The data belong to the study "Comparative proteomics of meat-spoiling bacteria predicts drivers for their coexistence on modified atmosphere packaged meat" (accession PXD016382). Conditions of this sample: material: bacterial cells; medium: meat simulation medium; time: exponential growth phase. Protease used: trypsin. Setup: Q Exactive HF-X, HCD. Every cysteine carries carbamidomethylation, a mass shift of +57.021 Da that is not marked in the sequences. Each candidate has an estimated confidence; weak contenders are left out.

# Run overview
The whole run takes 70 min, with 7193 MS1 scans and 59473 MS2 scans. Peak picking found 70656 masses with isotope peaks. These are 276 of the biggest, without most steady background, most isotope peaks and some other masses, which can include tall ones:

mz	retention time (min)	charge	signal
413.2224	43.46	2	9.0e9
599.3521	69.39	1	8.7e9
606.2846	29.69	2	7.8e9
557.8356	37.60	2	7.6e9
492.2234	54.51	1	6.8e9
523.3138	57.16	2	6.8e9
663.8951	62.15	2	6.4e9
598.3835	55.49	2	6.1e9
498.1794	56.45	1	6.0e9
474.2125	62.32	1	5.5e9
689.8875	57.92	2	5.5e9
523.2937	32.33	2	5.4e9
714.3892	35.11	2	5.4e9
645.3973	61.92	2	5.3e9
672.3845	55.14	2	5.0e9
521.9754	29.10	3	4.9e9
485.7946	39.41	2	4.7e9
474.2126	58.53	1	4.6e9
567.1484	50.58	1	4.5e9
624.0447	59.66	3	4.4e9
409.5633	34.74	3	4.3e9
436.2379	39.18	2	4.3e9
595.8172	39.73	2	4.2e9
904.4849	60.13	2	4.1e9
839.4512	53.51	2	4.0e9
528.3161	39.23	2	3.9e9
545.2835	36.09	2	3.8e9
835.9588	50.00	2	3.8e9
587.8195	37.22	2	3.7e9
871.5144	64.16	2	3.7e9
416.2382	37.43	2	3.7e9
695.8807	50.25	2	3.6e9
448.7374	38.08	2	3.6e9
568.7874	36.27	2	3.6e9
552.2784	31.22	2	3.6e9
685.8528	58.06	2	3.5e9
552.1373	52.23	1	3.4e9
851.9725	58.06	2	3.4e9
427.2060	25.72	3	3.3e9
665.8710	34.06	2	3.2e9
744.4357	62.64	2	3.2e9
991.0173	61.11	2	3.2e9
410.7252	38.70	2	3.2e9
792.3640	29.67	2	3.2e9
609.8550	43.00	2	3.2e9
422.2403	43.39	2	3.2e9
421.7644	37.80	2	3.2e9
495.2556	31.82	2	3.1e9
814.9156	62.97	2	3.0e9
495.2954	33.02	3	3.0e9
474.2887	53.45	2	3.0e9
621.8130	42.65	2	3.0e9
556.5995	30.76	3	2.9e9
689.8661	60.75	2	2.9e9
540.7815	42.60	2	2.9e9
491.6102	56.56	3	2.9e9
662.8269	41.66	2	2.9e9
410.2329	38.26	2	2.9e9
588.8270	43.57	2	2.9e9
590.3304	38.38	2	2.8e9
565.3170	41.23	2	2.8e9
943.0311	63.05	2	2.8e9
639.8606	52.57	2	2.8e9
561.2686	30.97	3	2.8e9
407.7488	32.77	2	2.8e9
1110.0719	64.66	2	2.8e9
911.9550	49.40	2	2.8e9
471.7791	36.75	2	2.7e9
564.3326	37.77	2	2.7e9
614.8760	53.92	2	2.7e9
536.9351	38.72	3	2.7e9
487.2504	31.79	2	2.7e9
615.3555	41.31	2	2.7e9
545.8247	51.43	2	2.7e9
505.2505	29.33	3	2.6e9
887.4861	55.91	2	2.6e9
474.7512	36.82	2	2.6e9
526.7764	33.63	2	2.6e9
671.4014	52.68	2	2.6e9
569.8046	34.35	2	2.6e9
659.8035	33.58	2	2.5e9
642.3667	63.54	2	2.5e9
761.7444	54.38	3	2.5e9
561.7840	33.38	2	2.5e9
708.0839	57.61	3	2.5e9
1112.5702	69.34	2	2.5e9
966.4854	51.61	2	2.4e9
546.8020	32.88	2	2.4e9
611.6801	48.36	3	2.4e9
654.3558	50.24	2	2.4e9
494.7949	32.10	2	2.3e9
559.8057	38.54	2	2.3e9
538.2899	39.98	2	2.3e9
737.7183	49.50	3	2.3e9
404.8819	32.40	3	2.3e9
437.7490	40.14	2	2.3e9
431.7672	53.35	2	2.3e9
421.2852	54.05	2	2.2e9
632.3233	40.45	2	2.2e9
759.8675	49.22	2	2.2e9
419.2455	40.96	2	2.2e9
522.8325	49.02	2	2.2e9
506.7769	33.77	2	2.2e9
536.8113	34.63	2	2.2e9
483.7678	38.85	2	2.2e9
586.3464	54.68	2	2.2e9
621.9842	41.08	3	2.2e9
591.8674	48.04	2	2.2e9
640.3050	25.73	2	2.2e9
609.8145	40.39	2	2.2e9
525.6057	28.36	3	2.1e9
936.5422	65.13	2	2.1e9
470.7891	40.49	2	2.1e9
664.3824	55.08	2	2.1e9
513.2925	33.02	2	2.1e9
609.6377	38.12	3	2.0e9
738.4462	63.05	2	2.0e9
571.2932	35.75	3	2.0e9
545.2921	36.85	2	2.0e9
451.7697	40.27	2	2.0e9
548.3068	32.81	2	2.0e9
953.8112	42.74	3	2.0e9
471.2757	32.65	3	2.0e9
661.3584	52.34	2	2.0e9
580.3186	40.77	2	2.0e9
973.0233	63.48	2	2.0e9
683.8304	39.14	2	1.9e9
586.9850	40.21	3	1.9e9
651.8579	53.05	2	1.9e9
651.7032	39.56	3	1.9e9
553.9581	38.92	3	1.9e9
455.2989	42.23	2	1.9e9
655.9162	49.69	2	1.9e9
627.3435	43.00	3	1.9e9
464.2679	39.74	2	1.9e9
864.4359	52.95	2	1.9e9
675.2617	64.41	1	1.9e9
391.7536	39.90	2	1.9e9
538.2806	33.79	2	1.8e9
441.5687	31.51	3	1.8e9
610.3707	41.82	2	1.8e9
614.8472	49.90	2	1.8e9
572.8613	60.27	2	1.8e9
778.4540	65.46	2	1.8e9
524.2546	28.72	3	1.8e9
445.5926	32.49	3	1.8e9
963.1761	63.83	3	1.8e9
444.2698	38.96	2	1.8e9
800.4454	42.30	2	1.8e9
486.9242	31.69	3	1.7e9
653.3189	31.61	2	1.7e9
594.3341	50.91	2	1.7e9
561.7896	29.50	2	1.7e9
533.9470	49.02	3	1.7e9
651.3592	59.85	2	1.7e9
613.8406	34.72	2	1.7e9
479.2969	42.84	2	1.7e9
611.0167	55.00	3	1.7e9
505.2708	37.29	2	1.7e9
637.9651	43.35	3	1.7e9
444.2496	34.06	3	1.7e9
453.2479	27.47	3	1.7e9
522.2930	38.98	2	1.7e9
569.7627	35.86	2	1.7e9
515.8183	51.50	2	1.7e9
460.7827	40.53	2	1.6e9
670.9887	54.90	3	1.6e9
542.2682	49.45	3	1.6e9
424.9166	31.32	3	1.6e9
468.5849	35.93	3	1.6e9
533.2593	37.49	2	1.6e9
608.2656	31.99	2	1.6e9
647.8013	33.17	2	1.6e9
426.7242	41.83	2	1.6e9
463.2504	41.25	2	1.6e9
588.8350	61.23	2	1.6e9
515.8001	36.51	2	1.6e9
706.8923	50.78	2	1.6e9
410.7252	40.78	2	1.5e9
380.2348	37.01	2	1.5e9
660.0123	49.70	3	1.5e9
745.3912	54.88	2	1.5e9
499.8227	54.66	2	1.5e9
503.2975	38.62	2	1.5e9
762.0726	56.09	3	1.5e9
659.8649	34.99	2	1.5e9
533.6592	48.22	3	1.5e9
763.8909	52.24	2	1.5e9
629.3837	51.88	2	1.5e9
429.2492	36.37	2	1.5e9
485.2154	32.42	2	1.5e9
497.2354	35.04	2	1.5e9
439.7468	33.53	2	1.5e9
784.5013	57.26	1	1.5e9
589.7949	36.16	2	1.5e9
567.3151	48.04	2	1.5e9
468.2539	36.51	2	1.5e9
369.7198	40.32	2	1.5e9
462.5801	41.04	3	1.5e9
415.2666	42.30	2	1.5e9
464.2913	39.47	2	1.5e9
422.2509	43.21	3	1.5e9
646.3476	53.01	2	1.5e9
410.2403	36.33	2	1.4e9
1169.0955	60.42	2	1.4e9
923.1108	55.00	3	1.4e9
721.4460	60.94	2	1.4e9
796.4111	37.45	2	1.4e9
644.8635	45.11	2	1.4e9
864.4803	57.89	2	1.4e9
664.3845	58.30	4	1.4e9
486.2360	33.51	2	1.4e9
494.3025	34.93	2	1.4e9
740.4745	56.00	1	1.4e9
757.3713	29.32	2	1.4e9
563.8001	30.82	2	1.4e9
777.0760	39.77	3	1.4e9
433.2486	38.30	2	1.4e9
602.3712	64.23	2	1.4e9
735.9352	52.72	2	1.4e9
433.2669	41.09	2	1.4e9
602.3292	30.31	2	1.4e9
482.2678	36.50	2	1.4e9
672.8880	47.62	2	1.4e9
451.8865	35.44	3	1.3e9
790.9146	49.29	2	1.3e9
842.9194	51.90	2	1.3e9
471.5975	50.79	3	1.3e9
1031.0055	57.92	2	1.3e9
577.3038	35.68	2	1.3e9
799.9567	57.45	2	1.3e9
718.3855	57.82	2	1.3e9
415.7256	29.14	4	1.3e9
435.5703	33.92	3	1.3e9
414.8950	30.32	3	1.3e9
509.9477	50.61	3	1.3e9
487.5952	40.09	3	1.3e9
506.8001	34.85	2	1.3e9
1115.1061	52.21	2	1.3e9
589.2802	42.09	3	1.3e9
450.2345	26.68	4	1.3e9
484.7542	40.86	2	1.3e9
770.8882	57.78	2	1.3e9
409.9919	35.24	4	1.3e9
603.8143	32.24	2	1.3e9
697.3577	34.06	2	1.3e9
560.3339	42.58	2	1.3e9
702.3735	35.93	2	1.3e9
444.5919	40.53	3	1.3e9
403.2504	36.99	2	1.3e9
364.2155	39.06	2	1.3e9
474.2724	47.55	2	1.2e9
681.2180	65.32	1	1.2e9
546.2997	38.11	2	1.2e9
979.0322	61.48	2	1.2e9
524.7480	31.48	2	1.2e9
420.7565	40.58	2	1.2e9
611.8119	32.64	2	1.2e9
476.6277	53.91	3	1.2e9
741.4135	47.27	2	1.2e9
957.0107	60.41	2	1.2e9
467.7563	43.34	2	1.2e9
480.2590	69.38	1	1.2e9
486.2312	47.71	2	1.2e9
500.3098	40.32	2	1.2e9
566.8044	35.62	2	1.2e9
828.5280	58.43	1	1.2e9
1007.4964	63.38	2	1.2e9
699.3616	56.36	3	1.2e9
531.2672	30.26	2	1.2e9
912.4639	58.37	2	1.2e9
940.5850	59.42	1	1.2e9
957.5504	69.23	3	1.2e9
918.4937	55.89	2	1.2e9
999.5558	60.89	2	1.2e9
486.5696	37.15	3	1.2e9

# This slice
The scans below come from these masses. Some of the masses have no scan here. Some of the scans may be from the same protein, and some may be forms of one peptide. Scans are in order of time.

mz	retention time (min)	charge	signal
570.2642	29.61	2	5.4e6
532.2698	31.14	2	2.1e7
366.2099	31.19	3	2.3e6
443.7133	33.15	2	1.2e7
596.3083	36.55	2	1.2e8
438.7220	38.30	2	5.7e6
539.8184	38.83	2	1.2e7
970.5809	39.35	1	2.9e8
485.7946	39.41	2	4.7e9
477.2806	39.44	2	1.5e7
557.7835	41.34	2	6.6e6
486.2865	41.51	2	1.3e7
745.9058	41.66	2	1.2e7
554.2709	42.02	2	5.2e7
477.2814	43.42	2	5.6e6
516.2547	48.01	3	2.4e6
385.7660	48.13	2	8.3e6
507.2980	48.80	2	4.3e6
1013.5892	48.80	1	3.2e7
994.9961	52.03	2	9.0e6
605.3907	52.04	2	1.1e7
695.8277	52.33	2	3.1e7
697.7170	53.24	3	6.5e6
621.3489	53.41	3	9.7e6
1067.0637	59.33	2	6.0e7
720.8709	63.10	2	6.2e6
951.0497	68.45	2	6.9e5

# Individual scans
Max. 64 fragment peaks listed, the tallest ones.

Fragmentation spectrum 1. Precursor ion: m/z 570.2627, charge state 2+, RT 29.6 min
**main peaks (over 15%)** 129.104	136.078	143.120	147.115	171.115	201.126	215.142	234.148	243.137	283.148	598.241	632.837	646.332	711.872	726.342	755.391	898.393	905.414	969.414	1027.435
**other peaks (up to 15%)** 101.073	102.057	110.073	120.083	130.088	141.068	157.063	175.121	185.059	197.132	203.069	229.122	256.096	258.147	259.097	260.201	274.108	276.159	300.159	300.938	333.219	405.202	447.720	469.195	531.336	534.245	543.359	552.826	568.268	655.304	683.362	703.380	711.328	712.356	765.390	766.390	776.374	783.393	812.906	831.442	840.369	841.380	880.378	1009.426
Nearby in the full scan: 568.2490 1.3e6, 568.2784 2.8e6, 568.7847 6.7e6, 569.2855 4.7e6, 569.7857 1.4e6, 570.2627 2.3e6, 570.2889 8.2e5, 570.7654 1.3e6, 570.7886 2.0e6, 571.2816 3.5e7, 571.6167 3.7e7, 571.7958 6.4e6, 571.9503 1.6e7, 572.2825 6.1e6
Peaks accounted for:
102.057,E immonium
143.120,a2
171.115,b2
175.121,y1
300.159,b3
469.195,y3
598.241,y4
711.328,y5
776.374,y6-CH4SO
840.369,y6
905.414,y7-CH4SO
969.414,y7
Possible identities:
  AVEEIEM(ox)M(ox)R | 99%

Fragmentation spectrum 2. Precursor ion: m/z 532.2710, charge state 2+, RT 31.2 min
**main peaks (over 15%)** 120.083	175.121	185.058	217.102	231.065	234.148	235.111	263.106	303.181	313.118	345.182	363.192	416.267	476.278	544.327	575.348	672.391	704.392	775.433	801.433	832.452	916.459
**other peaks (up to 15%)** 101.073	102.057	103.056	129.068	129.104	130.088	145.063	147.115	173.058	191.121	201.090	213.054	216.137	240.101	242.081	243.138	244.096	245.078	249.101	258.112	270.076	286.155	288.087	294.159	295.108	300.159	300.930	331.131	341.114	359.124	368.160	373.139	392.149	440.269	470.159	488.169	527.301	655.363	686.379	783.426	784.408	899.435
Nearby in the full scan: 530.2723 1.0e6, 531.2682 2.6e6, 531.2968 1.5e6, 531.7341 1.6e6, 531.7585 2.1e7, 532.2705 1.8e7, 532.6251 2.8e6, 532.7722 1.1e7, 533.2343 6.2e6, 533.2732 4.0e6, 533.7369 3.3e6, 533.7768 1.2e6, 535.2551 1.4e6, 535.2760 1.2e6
Peaks accounted for:
101.073,Q immonium
102.057,E immonium
120.083,F immonium
175.121,y1
235.111,a2
240.101,int EQ-H2O
245.078,int DE
258.112,int EQ
263.106,b2
286.155,y2-NH3
303.181,y2
373.139,int DEQ
392.149,b3
416.267,y3
527.301,y4-NH3
544.327,y4
655.363,y5-NH3
672.391,y5
783.426,y6-H2O
784.408,y6-NH3
801.433,y6
899.435,y7-NH3
916.459,y7
Possible identities:
  FDEQQIQR | 99%
Probably co-isolated: DNGAEVIESK, 2+, precursor 531.27. Ions: y1 147.115, y2 234.148, y3 363.192, y4 476.278, y5 575.348, y6 704.392, y7 775.433, y8 832.452

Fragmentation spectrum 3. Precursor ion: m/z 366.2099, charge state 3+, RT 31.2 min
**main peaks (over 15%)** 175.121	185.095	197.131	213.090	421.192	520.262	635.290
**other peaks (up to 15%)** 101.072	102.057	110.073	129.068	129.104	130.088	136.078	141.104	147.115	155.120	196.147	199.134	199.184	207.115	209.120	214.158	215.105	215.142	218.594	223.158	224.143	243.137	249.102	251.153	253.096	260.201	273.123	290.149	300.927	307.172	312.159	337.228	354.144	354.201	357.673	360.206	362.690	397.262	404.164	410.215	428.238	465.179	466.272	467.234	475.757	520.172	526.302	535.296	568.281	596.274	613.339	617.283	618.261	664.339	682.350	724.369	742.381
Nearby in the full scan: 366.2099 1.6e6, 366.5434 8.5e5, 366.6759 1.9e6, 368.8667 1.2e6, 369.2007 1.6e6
Peaks accounted for:
101.072,a1
102.057,E immonium
110.073,H immonium
129.104,y1-H2O
130.088,y1-NH3
147.115,y1
199.134,y3^2
214.158,a2
224.143,b2-H2O
260.201,y2
307.172,y5^2
337.228,b3-H2O
354.144,int SEH
360.206,precursor-H2O^3
362.690,y6-H2O^2
397.262,y3
428.238,y7^2
466.272,b4-H2O
467.234,int SEHL
475.757,b8^2
526.302,y4
613.339,y5
682.350,b6-H2O
724.369,y6-H2O
742.381,y6
Possible identities:
  QIIESEHLK | 99%

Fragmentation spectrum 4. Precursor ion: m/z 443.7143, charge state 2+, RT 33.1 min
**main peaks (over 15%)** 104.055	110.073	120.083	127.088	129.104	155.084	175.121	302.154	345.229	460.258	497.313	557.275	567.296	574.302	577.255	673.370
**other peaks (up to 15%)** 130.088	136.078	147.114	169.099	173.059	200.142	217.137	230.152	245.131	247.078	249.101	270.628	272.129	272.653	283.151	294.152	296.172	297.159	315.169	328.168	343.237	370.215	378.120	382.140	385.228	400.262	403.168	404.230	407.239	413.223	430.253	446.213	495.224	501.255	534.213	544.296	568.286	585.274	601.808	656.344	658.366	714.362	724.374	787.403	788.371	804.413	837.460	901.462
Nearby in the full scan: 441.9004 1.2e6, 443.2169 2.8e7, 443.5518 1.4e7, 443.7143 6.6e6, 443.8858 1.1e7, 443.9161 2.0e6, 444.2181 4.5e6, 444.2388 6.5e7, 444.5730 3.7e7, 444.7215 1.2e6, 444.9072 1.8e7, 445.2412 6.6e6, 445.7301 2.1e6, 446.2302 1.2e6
Peaks accounted for:
104.055,M immonium
129.104,y1-H2O
130.088,y1-NH3
136.078,Y immonium
147.114,y1
217.137,a2
245.131,b2
302.154,b3
577.255,b5
585.274,y4
Possible identities:
  MIGM(ox)QYK | 90%

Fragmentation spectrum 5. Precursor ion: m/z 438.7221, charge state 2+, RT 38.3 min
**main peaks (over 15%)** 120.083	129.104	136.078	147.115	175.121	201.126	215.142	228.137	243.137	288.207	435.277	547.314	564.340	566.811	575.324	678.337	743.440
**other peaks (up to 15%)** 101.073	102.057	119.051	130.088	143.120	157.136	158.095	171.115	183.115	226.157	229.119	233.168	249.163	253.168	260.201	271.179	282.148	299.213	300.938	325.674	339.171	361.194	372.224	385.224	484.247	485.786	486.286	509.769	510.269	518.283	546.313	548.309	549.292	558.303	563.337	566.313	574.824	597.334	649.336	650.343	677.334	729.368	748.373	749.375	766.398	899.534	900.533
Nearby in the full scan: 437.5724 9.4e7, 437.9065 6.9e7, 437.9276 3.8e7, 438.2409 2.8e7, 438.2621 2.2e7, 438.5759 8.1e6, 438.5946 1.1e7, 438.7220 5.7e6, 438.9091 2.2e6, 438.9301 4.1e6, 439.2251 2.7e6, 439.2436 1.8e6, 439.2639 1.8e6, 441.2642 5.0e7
Peaks accounted for:
120.083,F immonium
130.088,y1-NH3
136.078,Y immonium
147.115,y1
558.303,y4
729.368,y6
Possible identities:
  FGNTYFK | 90%

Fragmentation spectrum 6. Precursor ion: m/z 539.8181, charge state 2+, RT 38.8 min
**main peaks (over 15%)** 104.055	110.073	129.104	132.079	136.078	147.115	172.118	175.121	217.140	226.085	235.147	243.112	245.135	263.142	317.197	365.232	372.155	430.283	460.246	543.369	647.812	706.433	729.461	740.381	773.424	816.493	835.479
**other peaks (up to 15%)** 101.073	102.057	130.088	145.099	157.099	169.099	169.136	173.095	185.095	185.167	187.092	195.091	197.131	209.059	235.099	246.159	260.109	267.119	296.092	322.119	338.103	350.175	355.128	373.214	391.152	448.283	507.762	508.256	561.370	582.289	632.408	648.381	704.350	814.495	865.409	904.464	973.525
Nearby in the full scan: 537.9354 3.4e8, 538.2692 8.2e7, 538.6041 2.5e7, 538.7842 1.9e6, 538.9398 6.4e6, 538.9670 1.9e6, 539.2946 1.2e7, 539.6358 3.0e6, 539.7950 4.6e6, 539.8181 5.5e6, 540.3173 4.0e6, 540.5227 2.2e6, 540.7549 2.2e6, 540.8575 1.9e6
Peaks accounted for:
129.104,y1-H2O
130.088,y1-NH3
136.078,Y immonium
147.115,y1
235.147,a2
245.135,b2-H2O
263.142,b2
350.175,b3
365.232,y7^2
448.283,y4
561.370,y5
632.408,y6
729.461,y7
816.493,y8
Possible identities:
  YVSPALTTVK | 99%

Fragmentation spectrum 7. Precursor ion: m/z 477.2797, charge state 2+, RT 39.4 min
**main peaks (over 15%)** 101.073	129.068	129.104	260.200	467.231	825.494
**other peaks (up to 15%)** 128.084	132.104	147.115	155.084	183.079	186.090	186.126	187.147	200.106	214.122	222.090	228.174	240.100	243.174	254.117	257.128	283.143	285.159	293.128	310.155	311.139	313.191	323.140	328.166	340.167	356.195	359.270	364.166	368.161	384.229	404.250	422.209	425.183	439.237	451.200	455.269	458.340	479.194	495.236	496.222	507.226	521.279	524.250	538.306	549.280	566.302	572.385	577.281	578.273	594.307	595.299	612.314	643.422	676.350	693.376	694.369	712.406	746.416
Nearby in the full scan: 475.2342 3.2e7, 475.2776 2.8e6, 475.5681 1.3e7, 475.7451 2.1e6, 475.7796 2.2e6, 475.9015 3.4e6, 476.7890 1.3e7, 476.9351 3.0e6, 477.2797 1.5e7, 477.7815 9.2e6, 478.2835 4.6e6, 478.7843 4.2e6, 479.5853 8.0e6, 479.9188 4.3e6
Peaks accounted for:
101.073,a2
129.068,b2
132.104,y1
155.084,int AQ(-nh3)-CO
183.079,int AQ(-nh3)
186.090,int AN
186.126,int NV-CO
214.122,int NV
222.090,b3-H2O
228.174,int VK
240.100,b3
243.174,y2-NH3
254.117,int AQ(-nh3)A
257.128,int AAN
260.200,y2
283.143,a4
285.159,int ANV
293.128,b4-H2O
311.139,b4
313.191,int NVV
356.195,int AANV
359.270,y3
364.166,b5-H2O
368.161,int Q(-nh3)AAN
384.229,int ANVV
458.340,y4
479.194,b6-NH3
496.222,b6
572.385,y5
577.281,b7-H2O
643.422,y6
676.350,b8-H2O
825.494,y8
Possible identities:
  GAQ(-nh3)AANVVKL | 70%

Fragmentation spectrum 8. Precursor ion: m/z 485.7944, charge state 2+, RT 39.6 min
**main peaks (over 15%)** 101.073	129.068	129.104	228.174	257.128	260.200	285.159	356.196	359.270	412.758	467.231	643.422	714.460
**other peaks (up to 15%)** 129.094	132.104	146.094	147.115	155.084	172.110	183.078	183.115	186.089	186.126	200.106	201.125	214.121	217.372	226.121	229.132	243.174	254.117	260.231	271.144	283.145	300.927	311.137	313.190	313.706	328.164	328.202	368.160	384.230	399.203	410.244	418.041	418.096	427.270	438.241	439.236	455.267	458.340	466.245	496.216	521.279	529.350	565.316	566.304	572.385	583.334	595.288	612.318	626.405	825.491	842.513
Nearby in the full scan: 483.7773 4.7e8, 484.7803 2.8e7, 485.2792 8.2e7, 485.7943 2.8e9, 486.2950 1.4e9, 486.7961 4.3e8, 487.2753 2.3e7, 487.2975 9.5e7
Peaks accounted for:
101.073,a2
129.068,b2
132.104,y1
172.110,int AQ-CO
186.089,int AN
186.126,int NV-CO
200.106,int AQ
214.121,int NV
228.174,int VK
229.132,a3
243.174,y2-NH3
257.128,b3
260.200,y2
271.144,int AQA
285.159,int ANV
311.137,b4-NH3
313.190,int NVV
328.164,b4
356.196,int AANV
359.270,y3
384.230,int ANVV
399.203,b5
458.340,y4
496.216,b6-NH3
572.385,y5
595.288,b7-NH3
612.318,b7
643.422,y6
714.460,y7
825.491,y8-NH3
842.513,y8
Possible identities:
  GAQAANVVKL | 99%

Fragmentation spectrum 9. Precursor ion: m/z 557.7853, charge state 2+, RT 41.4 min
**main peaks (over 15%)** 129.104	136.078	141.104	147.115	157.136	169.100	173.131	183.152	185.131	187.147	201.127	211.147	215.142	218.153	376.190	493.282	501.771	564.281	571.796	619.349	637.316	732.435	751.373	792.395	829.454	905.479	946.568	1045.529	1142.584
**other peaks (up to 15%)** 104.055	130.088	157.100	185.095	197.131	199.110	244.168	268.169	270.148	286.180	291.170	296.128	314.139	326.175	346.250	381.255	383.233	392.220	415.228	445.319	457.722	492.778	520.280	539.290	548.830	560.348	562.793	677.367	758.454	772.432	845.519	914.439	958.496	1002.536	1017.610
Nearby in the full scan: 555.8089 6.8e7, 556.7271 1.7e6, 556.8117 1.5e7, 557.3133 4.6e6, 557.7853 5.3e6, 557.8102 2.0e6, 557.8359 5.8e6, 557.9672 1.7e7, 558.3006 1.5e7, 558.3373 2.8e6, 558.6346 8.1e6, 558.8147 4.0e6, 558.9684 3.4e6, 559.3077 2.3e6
Peaks accounted for:
129.104,y1-H2O
130.088,y1-NH3
136.078,Y immonium
147.115,y1
173.131,a2
201.127,b2
270.148,y5^2
291.170,y3
296.128,int PDT-H2O
314.139,int PDT
376.190,y7^2
457.722,y8^2
539.290,y5
751.373,y7
914.439,y8
Possible identities:
  SLYPDTFSGK | 90%
Probably co-isolated: IPLDLSTNSR, 2+, precursor 558.32. Ions: b2 211.147, y5 564.281, y6 677.367, y7 792.395, y8 905.479, y9 1002.536

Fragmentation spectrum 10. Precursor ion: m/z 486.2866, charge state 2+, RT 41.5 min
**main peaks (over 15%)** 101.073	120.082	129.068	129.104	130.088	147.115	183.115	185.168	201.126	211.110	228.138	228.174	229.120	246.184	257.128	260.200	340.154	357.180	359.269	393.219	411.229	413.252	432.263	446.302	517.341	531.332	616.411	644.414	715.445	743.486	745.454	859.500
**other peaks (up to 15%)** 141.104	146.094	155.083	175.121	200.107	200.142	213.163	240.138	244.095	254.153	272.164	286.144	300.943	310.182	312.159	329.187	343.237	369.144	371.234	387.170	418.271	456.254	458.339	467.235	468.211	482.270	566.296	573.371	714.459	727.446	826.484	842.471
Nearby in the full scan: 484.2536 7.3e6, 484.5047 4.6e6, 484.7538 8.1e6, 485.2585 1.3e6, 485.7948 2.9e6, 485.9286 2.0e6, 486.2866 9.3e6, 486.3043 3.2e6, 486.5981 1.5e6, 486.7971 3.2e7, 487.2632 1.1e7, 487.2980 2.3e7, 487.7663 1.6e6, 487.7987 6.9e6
Against scan 8, this peptide measures about 0.98 Da heavier. Recurring here: scan 8's b2, b3, y2, y3 and y4. Moved by the same mass: scan 8's y5 to 573.371, y7 to 715.445.
Peaks accounted for:
101.073,a2
129.068,b2
257.128,b3
260.200,y2
359.269,y3
458.339,y4
573.371,y5
715.445,y7
826.484,y8-NH3
Possible identities:
  GAQAAN(deam)VVKL | 99%

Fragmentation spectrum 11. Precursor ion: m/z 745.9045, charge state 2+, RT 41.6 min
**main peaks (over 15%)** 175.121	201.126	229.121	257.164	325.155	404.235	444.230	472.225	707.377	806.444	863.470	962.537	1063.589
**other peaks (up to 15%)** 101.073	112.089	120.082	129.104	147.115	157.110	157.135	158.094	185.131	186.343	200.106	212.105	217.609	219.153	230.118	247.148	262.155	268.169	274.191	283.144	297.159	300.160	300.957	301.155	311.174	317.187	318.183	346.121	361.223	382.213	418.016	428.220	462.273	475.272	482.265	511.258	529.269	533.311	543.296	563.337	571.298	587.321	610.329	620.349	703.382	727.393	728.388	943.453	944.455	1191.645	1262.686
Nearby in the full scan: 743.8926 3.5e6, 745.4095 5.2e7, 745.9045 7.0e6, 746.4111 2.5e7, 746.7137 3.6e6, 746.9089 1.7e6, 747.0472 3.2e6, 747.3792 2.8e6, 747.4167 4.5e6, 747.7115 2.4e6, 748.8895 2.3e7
Peaks accounted for:
101.073,Q immonium
112.089,R-NH3 immonium
157.110,y1-H2O
157.135,int IA-CO
158.094,y1-NH3
175.121,y1
185.131,int IA
200.106,int AQ
201.126,a2
212.105,int QT-H2O
229.121,b2
230.118,int QT
262.155,y2
283.144,int AQT-H2O
300.160,b3
301.155,int AQT
361.223,y3
428.220,b4
462.273,y4
511.258,b5-H2O
529.269,b5
533.311,y5
587.321,y12-H2O^2
610.329,b6-H2O
620.349,y6
707.377,y7
806.444,y8
863.470,y9
962.537,y10
1063.589,y11
1191.645,y12
1262.686,y13
Possible identities:
  DIAQTVGVSSATVSR | 99%

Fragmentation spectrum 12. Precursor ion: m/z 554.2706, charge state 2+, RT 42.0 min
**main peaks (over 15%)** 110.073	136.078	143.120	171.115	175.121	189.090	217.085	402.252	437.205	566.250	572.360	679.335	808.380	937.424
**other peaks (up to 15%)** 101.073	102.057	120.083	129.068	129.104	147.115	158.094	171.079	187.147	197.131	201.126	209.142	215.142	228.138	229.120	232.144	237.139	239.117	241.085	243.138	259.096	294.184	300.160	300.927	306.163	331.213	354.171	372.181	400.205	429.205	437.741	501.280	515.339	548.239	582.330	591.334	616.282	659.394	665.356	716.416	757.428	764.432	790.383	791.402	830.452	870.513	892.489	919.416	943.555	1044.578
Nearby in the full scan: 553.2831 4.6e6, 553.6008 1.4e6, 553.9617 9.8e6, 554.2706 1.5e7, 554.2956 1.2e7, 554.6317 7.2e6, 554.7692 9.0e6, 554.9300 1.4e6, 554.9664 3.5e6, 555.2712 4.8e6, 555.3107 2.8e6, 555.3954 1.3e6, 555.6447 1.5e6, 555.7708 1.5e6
Compared with scan 1, this peptide measures about 31.98 Da lighter. The peaks in common include scan 1's b2, b3 and y1. Shifted by that mass: scan 1's y3 to 437.205, y4 to 566.250, y5 to 679.335, y6 to 808.380, y7 to 937.424.
Peaks accounted for:
102.057,E immonium
143.120,a2
158.094,y1-NH3
171.115,b2
175.121,y1
201.126,int VE-CO
215.142,int EI-CO
229.120,int VE
241.085,int EE-H2O
243.138,int EI
259.096,int EE
300.160,b3
306.163,y2
354.171,int EEI-H2O
372.181,int EEI
429.205,b4
437.205,y3
548.239,y4-H2O
566.250,y4
679.335,y5
808.380,y6
919.416,y7-H2O
937.424,y7
Possible identities:
  AVEEIEMMR | 99%
Probably co-isolated: TDYVHTLNGSGLAVGR, 3+, precursor 553.96. Ions: b2 217.085, y2 232.144, y3 331.213, y4 402.252, y5 515.339, y6 572.360, b5 616.282, y7 659.394, y8 716.416

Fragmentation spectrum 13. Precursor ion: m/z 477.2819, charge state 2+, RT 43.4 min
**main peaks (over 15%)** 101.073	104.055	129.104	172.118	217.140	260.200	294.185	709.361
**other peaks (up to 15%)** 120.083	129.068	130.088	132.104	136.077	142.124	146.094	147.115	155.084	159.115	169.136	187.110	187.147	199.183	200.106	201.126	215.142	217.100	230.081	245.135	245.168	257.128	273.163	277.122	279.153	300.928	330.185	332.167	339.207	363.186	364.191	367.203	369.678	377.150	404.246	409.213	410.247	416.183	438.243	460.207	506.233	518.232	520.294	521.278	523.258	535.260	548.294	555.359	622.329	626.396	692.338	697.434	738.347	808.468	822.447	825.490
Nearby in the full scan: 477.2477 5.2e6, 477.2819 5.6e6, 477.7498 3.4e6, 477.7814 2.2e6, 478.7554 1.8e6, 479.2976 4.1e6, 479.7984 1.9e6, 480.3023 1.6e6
Relative to scan 8, this peptide measures about 17.02 Da lighter. Shared peaks include scan 8's b2, b3, y1 and y2. Shifted by that mass: that scan's y5 to 555.359, y6 to 626.396, y7 to 697.434, y8 to 825.490.
Peaks accounted for:
101.073,a2
129.068,b2
132.104,y1
257.128,b3
260.200,y2
555.359,y5
626.396,y6
697.434,y7
808.468,y8-NH3
825.490,y8
Possible identities:
  GAQAAN(-nh3)VVKL | 70%

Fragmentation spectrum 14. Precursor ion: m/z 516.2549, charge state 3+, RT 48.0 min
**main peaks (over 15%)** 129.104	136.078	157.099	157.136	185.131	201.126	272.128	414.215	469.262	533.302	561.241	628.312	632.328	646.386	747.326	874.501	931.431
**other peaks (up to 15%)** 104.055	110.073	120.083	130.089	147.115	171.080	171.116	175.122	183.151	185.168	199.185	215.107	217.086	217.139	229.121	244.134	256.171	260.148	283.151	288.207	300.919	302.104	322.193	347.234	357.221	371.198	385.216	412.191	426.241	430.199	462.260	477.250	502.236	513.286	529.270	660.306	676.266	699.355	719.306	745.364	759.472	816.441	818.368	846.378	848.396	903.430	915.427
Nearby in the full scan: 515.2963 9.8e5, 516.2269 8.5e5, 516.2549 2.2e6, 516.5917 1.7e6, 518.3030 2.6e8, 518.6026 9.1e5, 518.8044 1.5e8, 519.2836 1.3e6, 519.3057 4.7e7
Peaks accounted for:
120.083,F immonium
136.078,Y immonium
175.122,y1
322.193,y2
414.215,b4
469.262,y3
513.286,b5
628.312,b6
632.328,y4
660.306,y11^2
699.355,b7
848.396,y6
915.427,b9
Possible identities:
  RAGEVDATDYFFR | 99%
Probably co-isolated: GVDILADTVK, 2+, precursor 515.80. Ions: y1 147.115, b2 157.099, b3 272.128, y3 347.234, b4 385.216, y4 462.260, y5 533.302, y6 646.386, y7 759.472, y8 874.501

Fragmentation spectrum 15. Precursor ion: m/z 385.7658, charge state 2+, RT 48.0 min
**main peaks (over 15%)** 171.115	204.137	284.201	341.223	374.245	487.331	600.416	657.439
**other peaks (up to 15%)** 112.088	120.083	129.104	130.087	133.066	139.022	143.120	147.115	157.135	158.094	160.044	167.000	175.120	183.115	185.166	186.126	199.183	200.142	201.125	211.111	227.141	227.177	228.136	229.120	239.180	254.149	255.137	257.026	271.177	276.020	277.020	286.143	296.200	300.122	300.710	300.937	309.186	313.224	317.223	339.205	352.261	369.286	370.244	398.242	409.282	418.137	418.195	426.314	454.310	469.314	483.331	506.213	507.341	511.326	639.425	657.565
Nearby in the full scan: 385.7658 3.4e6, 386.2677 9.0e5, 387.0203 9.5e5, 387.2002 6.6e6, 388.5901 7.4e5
Peaks accounted for:
129.104,y1-H2O
130.087,y1-NH3
143.120,a2
147.115,y1
171.115,b2
186.126,y2-H2O
199.183,int II-CO
204.137,y2
227.177,int II
228.136,int GLG
284.201,b3
300.710,y6^2
317.223,y3
341.223,int GIIG
374.245,y4
426.314,a5
454.310,b5
487.331,y5
600.416,y6
657.439,y7
Possible identities:
  IGIIGLGK | 99%

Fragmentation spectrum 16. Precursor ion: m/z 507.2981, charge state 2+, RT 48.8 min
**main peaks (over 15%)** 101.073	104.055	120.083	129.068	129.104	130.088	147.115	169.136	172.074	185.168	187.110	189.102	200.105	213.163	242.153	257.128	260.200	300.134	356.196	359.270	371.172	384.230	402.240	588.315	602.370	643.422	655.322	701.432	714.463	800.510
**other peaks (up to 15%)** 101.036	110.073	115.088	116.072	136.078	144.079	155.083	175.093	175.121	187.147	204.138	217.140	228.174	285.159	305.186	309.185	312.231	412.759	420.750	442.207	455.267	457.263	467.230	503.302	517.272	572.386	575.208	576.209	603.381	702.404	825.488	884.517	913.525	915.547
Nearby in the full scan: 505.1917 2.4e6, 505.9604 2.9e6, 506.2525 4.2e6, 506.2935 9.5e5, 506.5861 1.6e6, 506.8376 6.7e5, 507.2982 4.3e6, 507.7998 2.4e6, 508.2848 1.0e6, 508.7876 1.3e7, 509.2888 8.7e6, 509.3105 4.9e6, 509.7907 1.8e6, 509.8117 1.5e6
Against scan 8, the neutral mass is about 43.01 Da heavier. Shared peaks include scan 8's y2, y3, y5, y6 and y7. Moved by the same mass: scan 8's b2 to 172.074, b3 to 300.134, b4 to 371.172, b5 to 442.207, b7 to 655.322.
Peaks accounted for:
101.036,b1
101.073,Q immonium
144.079,a2
172.074,b2
257.128,int AAN
260.200,y2
285.159,int ANV
300.134,b3
356.196,int AANV
359.270,y3
371.172,b4
384.230,int ANVV
442.207,b5
572.386,y5
643.422,y6
655.322,b7
714.463,y7
825.488,y8-NH3
Possible identities:
  (carb)-GAQAANVVKL | 90%

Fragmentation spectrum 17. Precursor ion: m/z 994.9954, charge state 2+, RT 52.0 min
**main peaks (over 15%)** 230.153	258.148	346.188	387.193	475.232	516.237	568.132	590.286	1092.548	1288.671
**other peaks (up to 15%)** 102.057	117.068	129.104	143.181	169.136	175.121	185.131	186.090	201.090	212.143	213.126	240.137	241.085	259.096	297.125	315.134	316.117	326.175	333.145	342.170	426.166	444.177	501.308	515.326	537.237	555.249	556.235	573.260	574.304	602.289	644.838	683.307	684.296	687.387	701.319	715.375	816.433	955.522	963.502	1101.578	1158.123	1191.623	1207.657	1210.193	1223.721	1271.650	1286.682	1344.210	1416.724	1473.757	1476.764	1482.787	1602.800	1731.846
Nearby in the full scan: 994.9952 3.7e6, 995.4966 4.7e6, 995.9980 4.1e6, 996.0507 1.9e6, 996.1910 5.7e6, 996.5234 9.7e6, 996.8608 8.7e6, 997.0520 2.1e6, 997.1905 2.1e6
Peaks accounted for:
102.057,E immonium
117.068,a1
175.121,y1
186.090,int GQ
230.153,a2
240.137,b2-H2O
241.085,int EE-H2O
258.148,b2
259.096,int EE
297.125,int EGQ-H2O
315.134,int EGQ
316.117,int EEG
326.175,int PVE
346.188,y3
387.193,b3
444.177,int EEGQ
475.232,y4
516.237,b4
555.249,b5-H2O
573.260,b5
574.304,y5
602.289,int PVEFE
644.838,y11^2
683.307,b6-H2O
684.296,b6-NH3
687.387,y6
701.319,b6
715.375,int PVEFEI
816.433,y7
963.502,y8
1092.548,y9
1191.623,y10
1271.650,y11-NH3
1288.671,y11
1416.724,y12
1473.757,y13
1602.800,y14
1731.846,y15
Possible identities:
  (carb)-TLEEGQPVEFEIVEGNR | 80%

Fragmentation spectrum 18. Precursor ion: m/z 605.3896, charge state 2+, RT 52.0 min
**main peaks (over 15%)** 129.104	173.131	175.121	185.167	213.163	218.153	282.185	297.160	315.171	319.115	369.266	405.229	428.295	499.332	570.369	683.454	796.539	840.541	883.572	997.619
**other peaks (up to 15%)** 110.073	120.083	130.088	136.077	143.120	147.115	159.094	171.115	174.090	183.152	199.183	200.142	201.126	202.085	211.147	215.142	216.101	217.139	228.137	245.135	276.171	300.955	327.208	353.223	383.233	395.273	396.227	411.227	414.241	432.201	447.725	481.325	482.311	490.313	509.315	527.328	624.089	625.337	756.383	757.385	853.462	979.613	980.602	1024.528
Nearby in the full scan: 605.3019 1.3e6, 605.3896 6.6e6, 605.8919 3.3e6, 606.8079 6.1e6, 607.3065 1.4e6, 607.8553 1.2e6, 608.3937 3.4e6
Peaks accounted for:
129.104,y1-H2O
130.088,y1-NH3
147.115,y1
174.090,int NS-CO
183.152,int PI-CO
185.167,a2
200.142,y2-H2O
201.126,y2-NH3
202.085,int NS
211.147,int PI
213.163,b2
218.153,y2
228.137,int LN
282.185,int API
297.160,int LNS-H2O
315.171,int LNS
327.208,b3
353.223,int LAAP
396.227,b4-H2O
414.241,b4
428.295,y4
499.332,y5
509.315,b5-H2O
527.328,b5
570.369,y6
683.454,y7
796.539,y8
883.572,y9
979.613,y10-H2O
997.619,y10
Possible identities:
  VLNSLLAAPIAK | 99%

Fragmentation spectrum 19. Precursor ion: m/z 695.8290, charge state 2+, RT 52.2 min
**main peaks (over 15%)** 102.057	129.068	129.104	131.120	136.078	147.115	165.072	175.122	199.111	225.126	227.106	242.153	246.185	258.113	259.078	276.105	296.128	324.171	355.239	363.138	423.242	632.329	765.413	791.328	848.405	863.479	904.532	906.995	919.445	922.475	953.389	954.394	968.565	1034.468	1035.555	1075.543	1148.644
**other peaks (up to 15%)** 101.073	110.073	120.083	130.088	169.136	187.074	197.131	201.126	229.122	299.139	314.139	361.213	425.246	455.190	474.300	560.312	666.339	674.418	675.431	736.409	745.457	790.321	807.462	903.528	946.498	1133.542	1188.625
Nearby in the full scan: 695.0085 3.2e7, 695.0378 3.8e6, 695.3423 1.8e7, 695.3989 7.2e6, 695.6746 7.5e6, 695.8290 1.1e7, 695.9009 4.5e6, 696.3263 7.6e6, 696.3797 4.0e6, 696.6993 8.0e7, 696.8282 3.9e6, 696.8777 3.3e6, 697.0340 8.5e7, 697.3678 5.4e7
Relative to scan 14, this peptide measures about 156.10 Da lighter. Recurring here: scan 14's y1, y4 and y6. Shifted by that mass: scan 14's b4 to 258.113 (b3 here).
Peaks accounted for:
101.073,a2
102.057,E immonium
120.083,F immonium
129.068,b2
136.078,Y immonium
175.122,y1
258.113,b3
632.329,y4
848.405,y6
919.445,y7
1034.468,y8
1133.542,y9
Possible identities:
  AGEVDATDYFFR | 99%
Probably co-isolated: FDHEFNYPESAASIIDVK, 3+, precursor 694.67. Ions: y1 147.115, y2 246.185, y3 361.213, y4 474.300, y6 674.418, y7 745.457, y9 903.528, b7 953.389

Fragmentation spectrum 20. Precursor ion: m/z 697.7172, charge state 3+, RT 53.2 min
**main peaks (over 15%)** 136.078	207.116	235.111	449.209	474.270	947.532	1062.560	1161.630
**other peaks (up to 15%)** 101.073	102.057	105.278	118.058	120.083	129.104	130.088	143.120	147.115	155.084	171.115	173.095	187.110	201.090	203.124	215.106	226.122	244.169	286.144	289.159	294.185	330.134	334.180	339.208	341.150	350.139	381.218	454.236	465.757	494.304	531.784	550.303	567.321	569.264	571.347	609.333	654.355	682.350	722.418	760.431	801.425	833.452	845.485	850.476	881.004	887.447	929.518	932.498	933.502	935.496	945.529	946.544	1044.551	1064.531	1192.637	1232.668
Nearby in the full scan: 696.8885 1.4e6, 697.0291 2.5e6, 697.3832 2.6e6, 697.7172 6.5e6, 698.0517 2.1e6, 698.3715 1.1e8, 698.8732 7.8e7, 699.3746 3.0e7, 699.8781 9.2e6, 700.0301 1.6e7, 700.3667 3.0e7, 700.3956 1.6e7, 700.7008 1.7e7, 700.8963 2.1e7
Peaks accounted for:
102.057,E immonium
120.083,F immonium
129.104,y1-H2O
130.088,y1-NH3
147.115,y1
173.095,a2
201.090,b2
330.134,b3
760.431,y13^2
845.485,y15^2
881.004,y16^2
935.496,y8
945.529,y17^2
1064.531,y9
1192.637,y10
Possible identities:
  AEEAGITLIKEPFNELSTK with an M+1 precursor | 90%

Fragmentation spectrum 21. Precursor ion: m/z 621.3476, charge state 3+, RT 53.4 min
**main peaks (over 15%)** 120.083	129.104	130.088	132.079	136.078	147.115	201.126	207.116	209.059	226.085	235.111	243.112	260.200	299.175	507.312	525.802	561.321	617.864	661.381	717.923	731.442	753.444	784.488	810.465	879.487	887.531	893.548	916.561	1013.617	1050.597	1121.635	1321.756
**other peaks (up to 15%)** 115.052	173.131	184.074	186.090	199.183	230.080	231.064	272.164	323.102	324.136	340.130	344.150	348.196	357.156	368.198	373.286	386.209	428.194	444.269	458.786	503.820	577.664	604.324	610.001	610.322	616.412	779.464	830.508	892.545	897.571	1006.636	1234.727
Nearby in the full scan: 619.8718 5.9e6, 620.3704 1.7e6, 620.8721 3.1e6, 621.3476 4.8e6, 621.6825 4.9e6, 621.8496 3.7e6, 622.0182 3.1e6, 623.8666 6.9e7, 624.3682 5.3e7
Peaks accounted for:
129.104,y1-H2O
130.088,y1-NH3
136.078,Y immonium
147.115,y1
173.131,int LS-CO
186.090,int NA
201.126,int LS
207.116,int AY-CO
226.085,b2-NH3
235.111,int AY
243.112,b2
260.200,y2
272.164,int ALS
299.175,int NAL
340.130,b3-NH3
348.196,int IAY
357.156,b3
373.286,y3
386.209,int NALS
428.194,b4
444.269,y8^2
525.802,y9^2
561.321,y10^2
616.412,y5
617.864,y11^2
661.381,y12^2
717.923,y13^2
731.442,y6
753.444,y14^2
810.465,y15^2
830.508,y7
887.531,y8
1050.597,y9
1121.635,y10
1234.727,y11
1321.756,y12
Possible identities:
  NQNALSIAYGVDKDILK | 99%

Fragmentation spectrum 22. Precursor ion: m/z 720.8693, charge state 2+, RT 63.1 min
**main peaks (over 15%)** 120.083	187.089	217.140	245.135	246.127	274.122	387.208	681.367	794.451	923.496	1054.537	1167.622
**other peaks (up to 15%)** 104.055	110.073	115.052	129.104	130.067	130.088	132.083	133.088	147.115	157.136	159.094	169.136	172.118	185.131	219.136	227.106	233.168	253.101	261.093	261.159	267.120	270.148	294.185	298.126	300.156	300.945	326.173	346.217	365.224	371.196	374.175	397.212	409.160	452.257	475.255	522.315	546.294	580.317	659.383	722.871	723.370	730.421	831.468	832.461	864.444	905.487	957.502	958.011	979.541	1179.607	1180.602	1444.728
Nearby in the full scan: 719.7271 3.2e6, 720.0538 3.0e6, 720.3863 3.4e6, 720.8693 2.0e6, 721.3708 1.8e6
Peaks accounted for:
104.055,M immonium
120.083,F immonium
129.104,y1-H2O
130.088,y1-NH3
147.115,y1
159.094,W immonium
246.127,a2
261.093,int ME
274.122,b2
294.185,y2
365.224,y3
387.208,b3
452.257,y4
580.317,y5
681.367,y6
794.451,y7
905.487,y8-H2O
923.496,y8
1054.537,y9
1167.622,y10
Possible identities:
  SWLMELTQSAFK | 90%
Probably co-isolated: MLADIAVHDAAAFTALAEQAK, 3+, precursor 719.71. Ions: b2 245.135, y4 475.255, y5 546.294, y6 659.383, y7 730.421, y8 831.468

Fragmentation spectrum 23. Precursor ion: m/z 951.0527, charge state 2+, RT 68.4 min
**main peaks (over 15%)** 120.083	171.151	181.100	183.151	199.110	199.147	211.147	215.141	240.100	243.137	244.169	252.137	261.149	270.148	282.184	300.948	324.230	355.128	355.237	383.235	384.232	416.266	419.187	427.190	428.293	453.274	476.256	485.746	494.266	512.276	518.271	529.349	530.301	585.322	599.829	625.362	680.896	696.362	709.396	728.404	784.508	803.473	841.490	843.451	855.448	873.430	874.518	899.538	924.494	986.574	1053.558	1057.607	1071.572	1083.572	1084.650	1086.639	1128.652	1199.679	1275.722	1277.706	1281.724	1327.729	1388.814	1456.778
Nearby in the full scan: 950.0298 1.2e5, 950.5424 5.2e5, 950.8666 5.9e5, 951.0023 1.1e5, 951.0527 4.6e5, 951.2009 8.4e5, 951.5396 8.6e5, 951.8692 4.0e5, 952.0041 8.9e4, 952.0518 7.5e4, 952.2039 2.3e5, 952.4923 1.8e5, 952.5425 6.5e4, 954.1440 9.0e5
Peaks accounted for:
120.083,F immonium
215.141,a2
243.137,b2
252.137,int PTA-H2O
270.148,int PTA
355.237,int LAIG
383.235,int LPTA
416.266,y4
494.266,b5-H2O
512.276,b5
529.349,y5
530.301,int PTALF
625.362,b6
784.508,y8
899.538,y9
986.574,y10
1057.607,y11
1128.652,y12
1275.722,y13
1388.814,y14
Possible identities:
  ELPTALFAASDALAIGALR with an M+1 precursor | 90%

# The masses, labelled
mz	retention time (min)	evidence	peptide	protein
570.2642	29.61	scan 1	AVEEIEM(ox)M(ox)R	gmk
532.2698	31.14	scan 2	FDEQQIQR	LacI family transcriptional regulator (A0A2R8A2T3)
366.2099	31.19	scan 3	QIIESEHLK	gmk
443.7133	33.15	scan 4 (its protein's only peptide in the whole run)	MIGM(ox)QYK	DUF4865 family protein (A0AAW9K211) (rests on one peptide)
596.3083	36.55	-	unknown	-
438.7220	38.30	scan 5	FGNTYFK	Bacterial membrane protein YfhO (A0A7Z8G383)
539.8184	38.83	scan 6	YVSPALTTVK	LacI family transcriptional regulator (A0A2R8A2T3)
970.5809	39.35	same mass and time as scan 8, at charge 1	GAQAANVVKL	cspD
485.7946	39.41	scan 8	GAQAANVVKL	cspD
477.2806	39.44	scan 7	GAQ(-nh3)AANVVKL (uncertain)	cspD, if the peptide is right
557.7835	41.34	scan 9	SLYPDTFSGK	gnd
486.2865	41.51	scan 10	GAQAAN(deam)VVKL	cspD
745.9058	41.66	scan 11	DIAQTVGVSSATVSR	LacI family transcriptional regulator (A0A2R8A2T3)
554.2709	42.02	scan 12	AVEEIEMMR	gmk
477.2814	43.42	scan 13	GAQAAN(-nh3)VVKL (uncertain)	cspD, if the peptide is right
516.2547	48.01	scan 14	RAGEVDATDYFFR	gmk
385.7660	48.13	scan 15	IGIIGLGK	gnd
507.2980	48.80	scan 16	(carb)-GAQAANVVKL	cspD
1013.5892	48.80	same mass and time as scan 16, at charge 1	(carb)-GAQAANVVKL	cspD
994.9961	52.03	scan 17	(carb)-TLEEGQPVEFEIVEGNR (uncertain)	cspD, if the peptide is right
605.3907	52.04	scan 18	VLNSLLAAPIAK	Bacterial membrane protein YfhO (A0A7Z8G383)
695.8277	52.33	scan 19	AGEVDATDYFFR	gmk
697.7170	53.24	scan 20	AEEAGITLIKEPFNELSTK with an M+1 precursor	LacI family transcriptional regulator (A0A2R8A2T3)
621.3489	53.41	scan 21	NQNALSIAYGVDKDILK	Bacterial membrane protein YfhO (A0A7Z8G383)
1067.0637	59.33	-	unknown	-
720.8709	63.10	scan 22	SWLMELTQSAFK	gnd
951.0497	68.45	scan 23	ELPTALFAASDALAIGALR with an M+1 precursor	LacI family transcriptional regulator (A0A2R8A2T3)

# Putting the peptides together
- Scans 1, 3, 12, 14 and 19: 4 peptides of Guanylate kinase (gmk, A0A2R8A0N4). These scans cover residues 45-57, 153-161 and 181-189 of its 204 residues.
- Scans 2, 6, 11, 20 and 23: 5 peptides of LacI family transcriptional regulator (CKN69_06405, A0A2R8A2T3). These scans cover residues 9-23, 92-110, 121-128, 236-254 and 280-289 of its 330 residues.
- Scans 5, 18 and 21: 3 peptides of Bacterial membrane protein YfhO (CKN69_12305, A0A7Z8G383). These scans cover residues 639-655, 818-824 and 860-871 of its 915 residues.
- Scans 9, 15 and 22: 3 peptides of Decarboxylating 6-phosphogluconate dehydrogenase (gnd, A0AAW8R7N4). These scans cover residues 3-10, 215-226 and 271-280 of its 297 residues.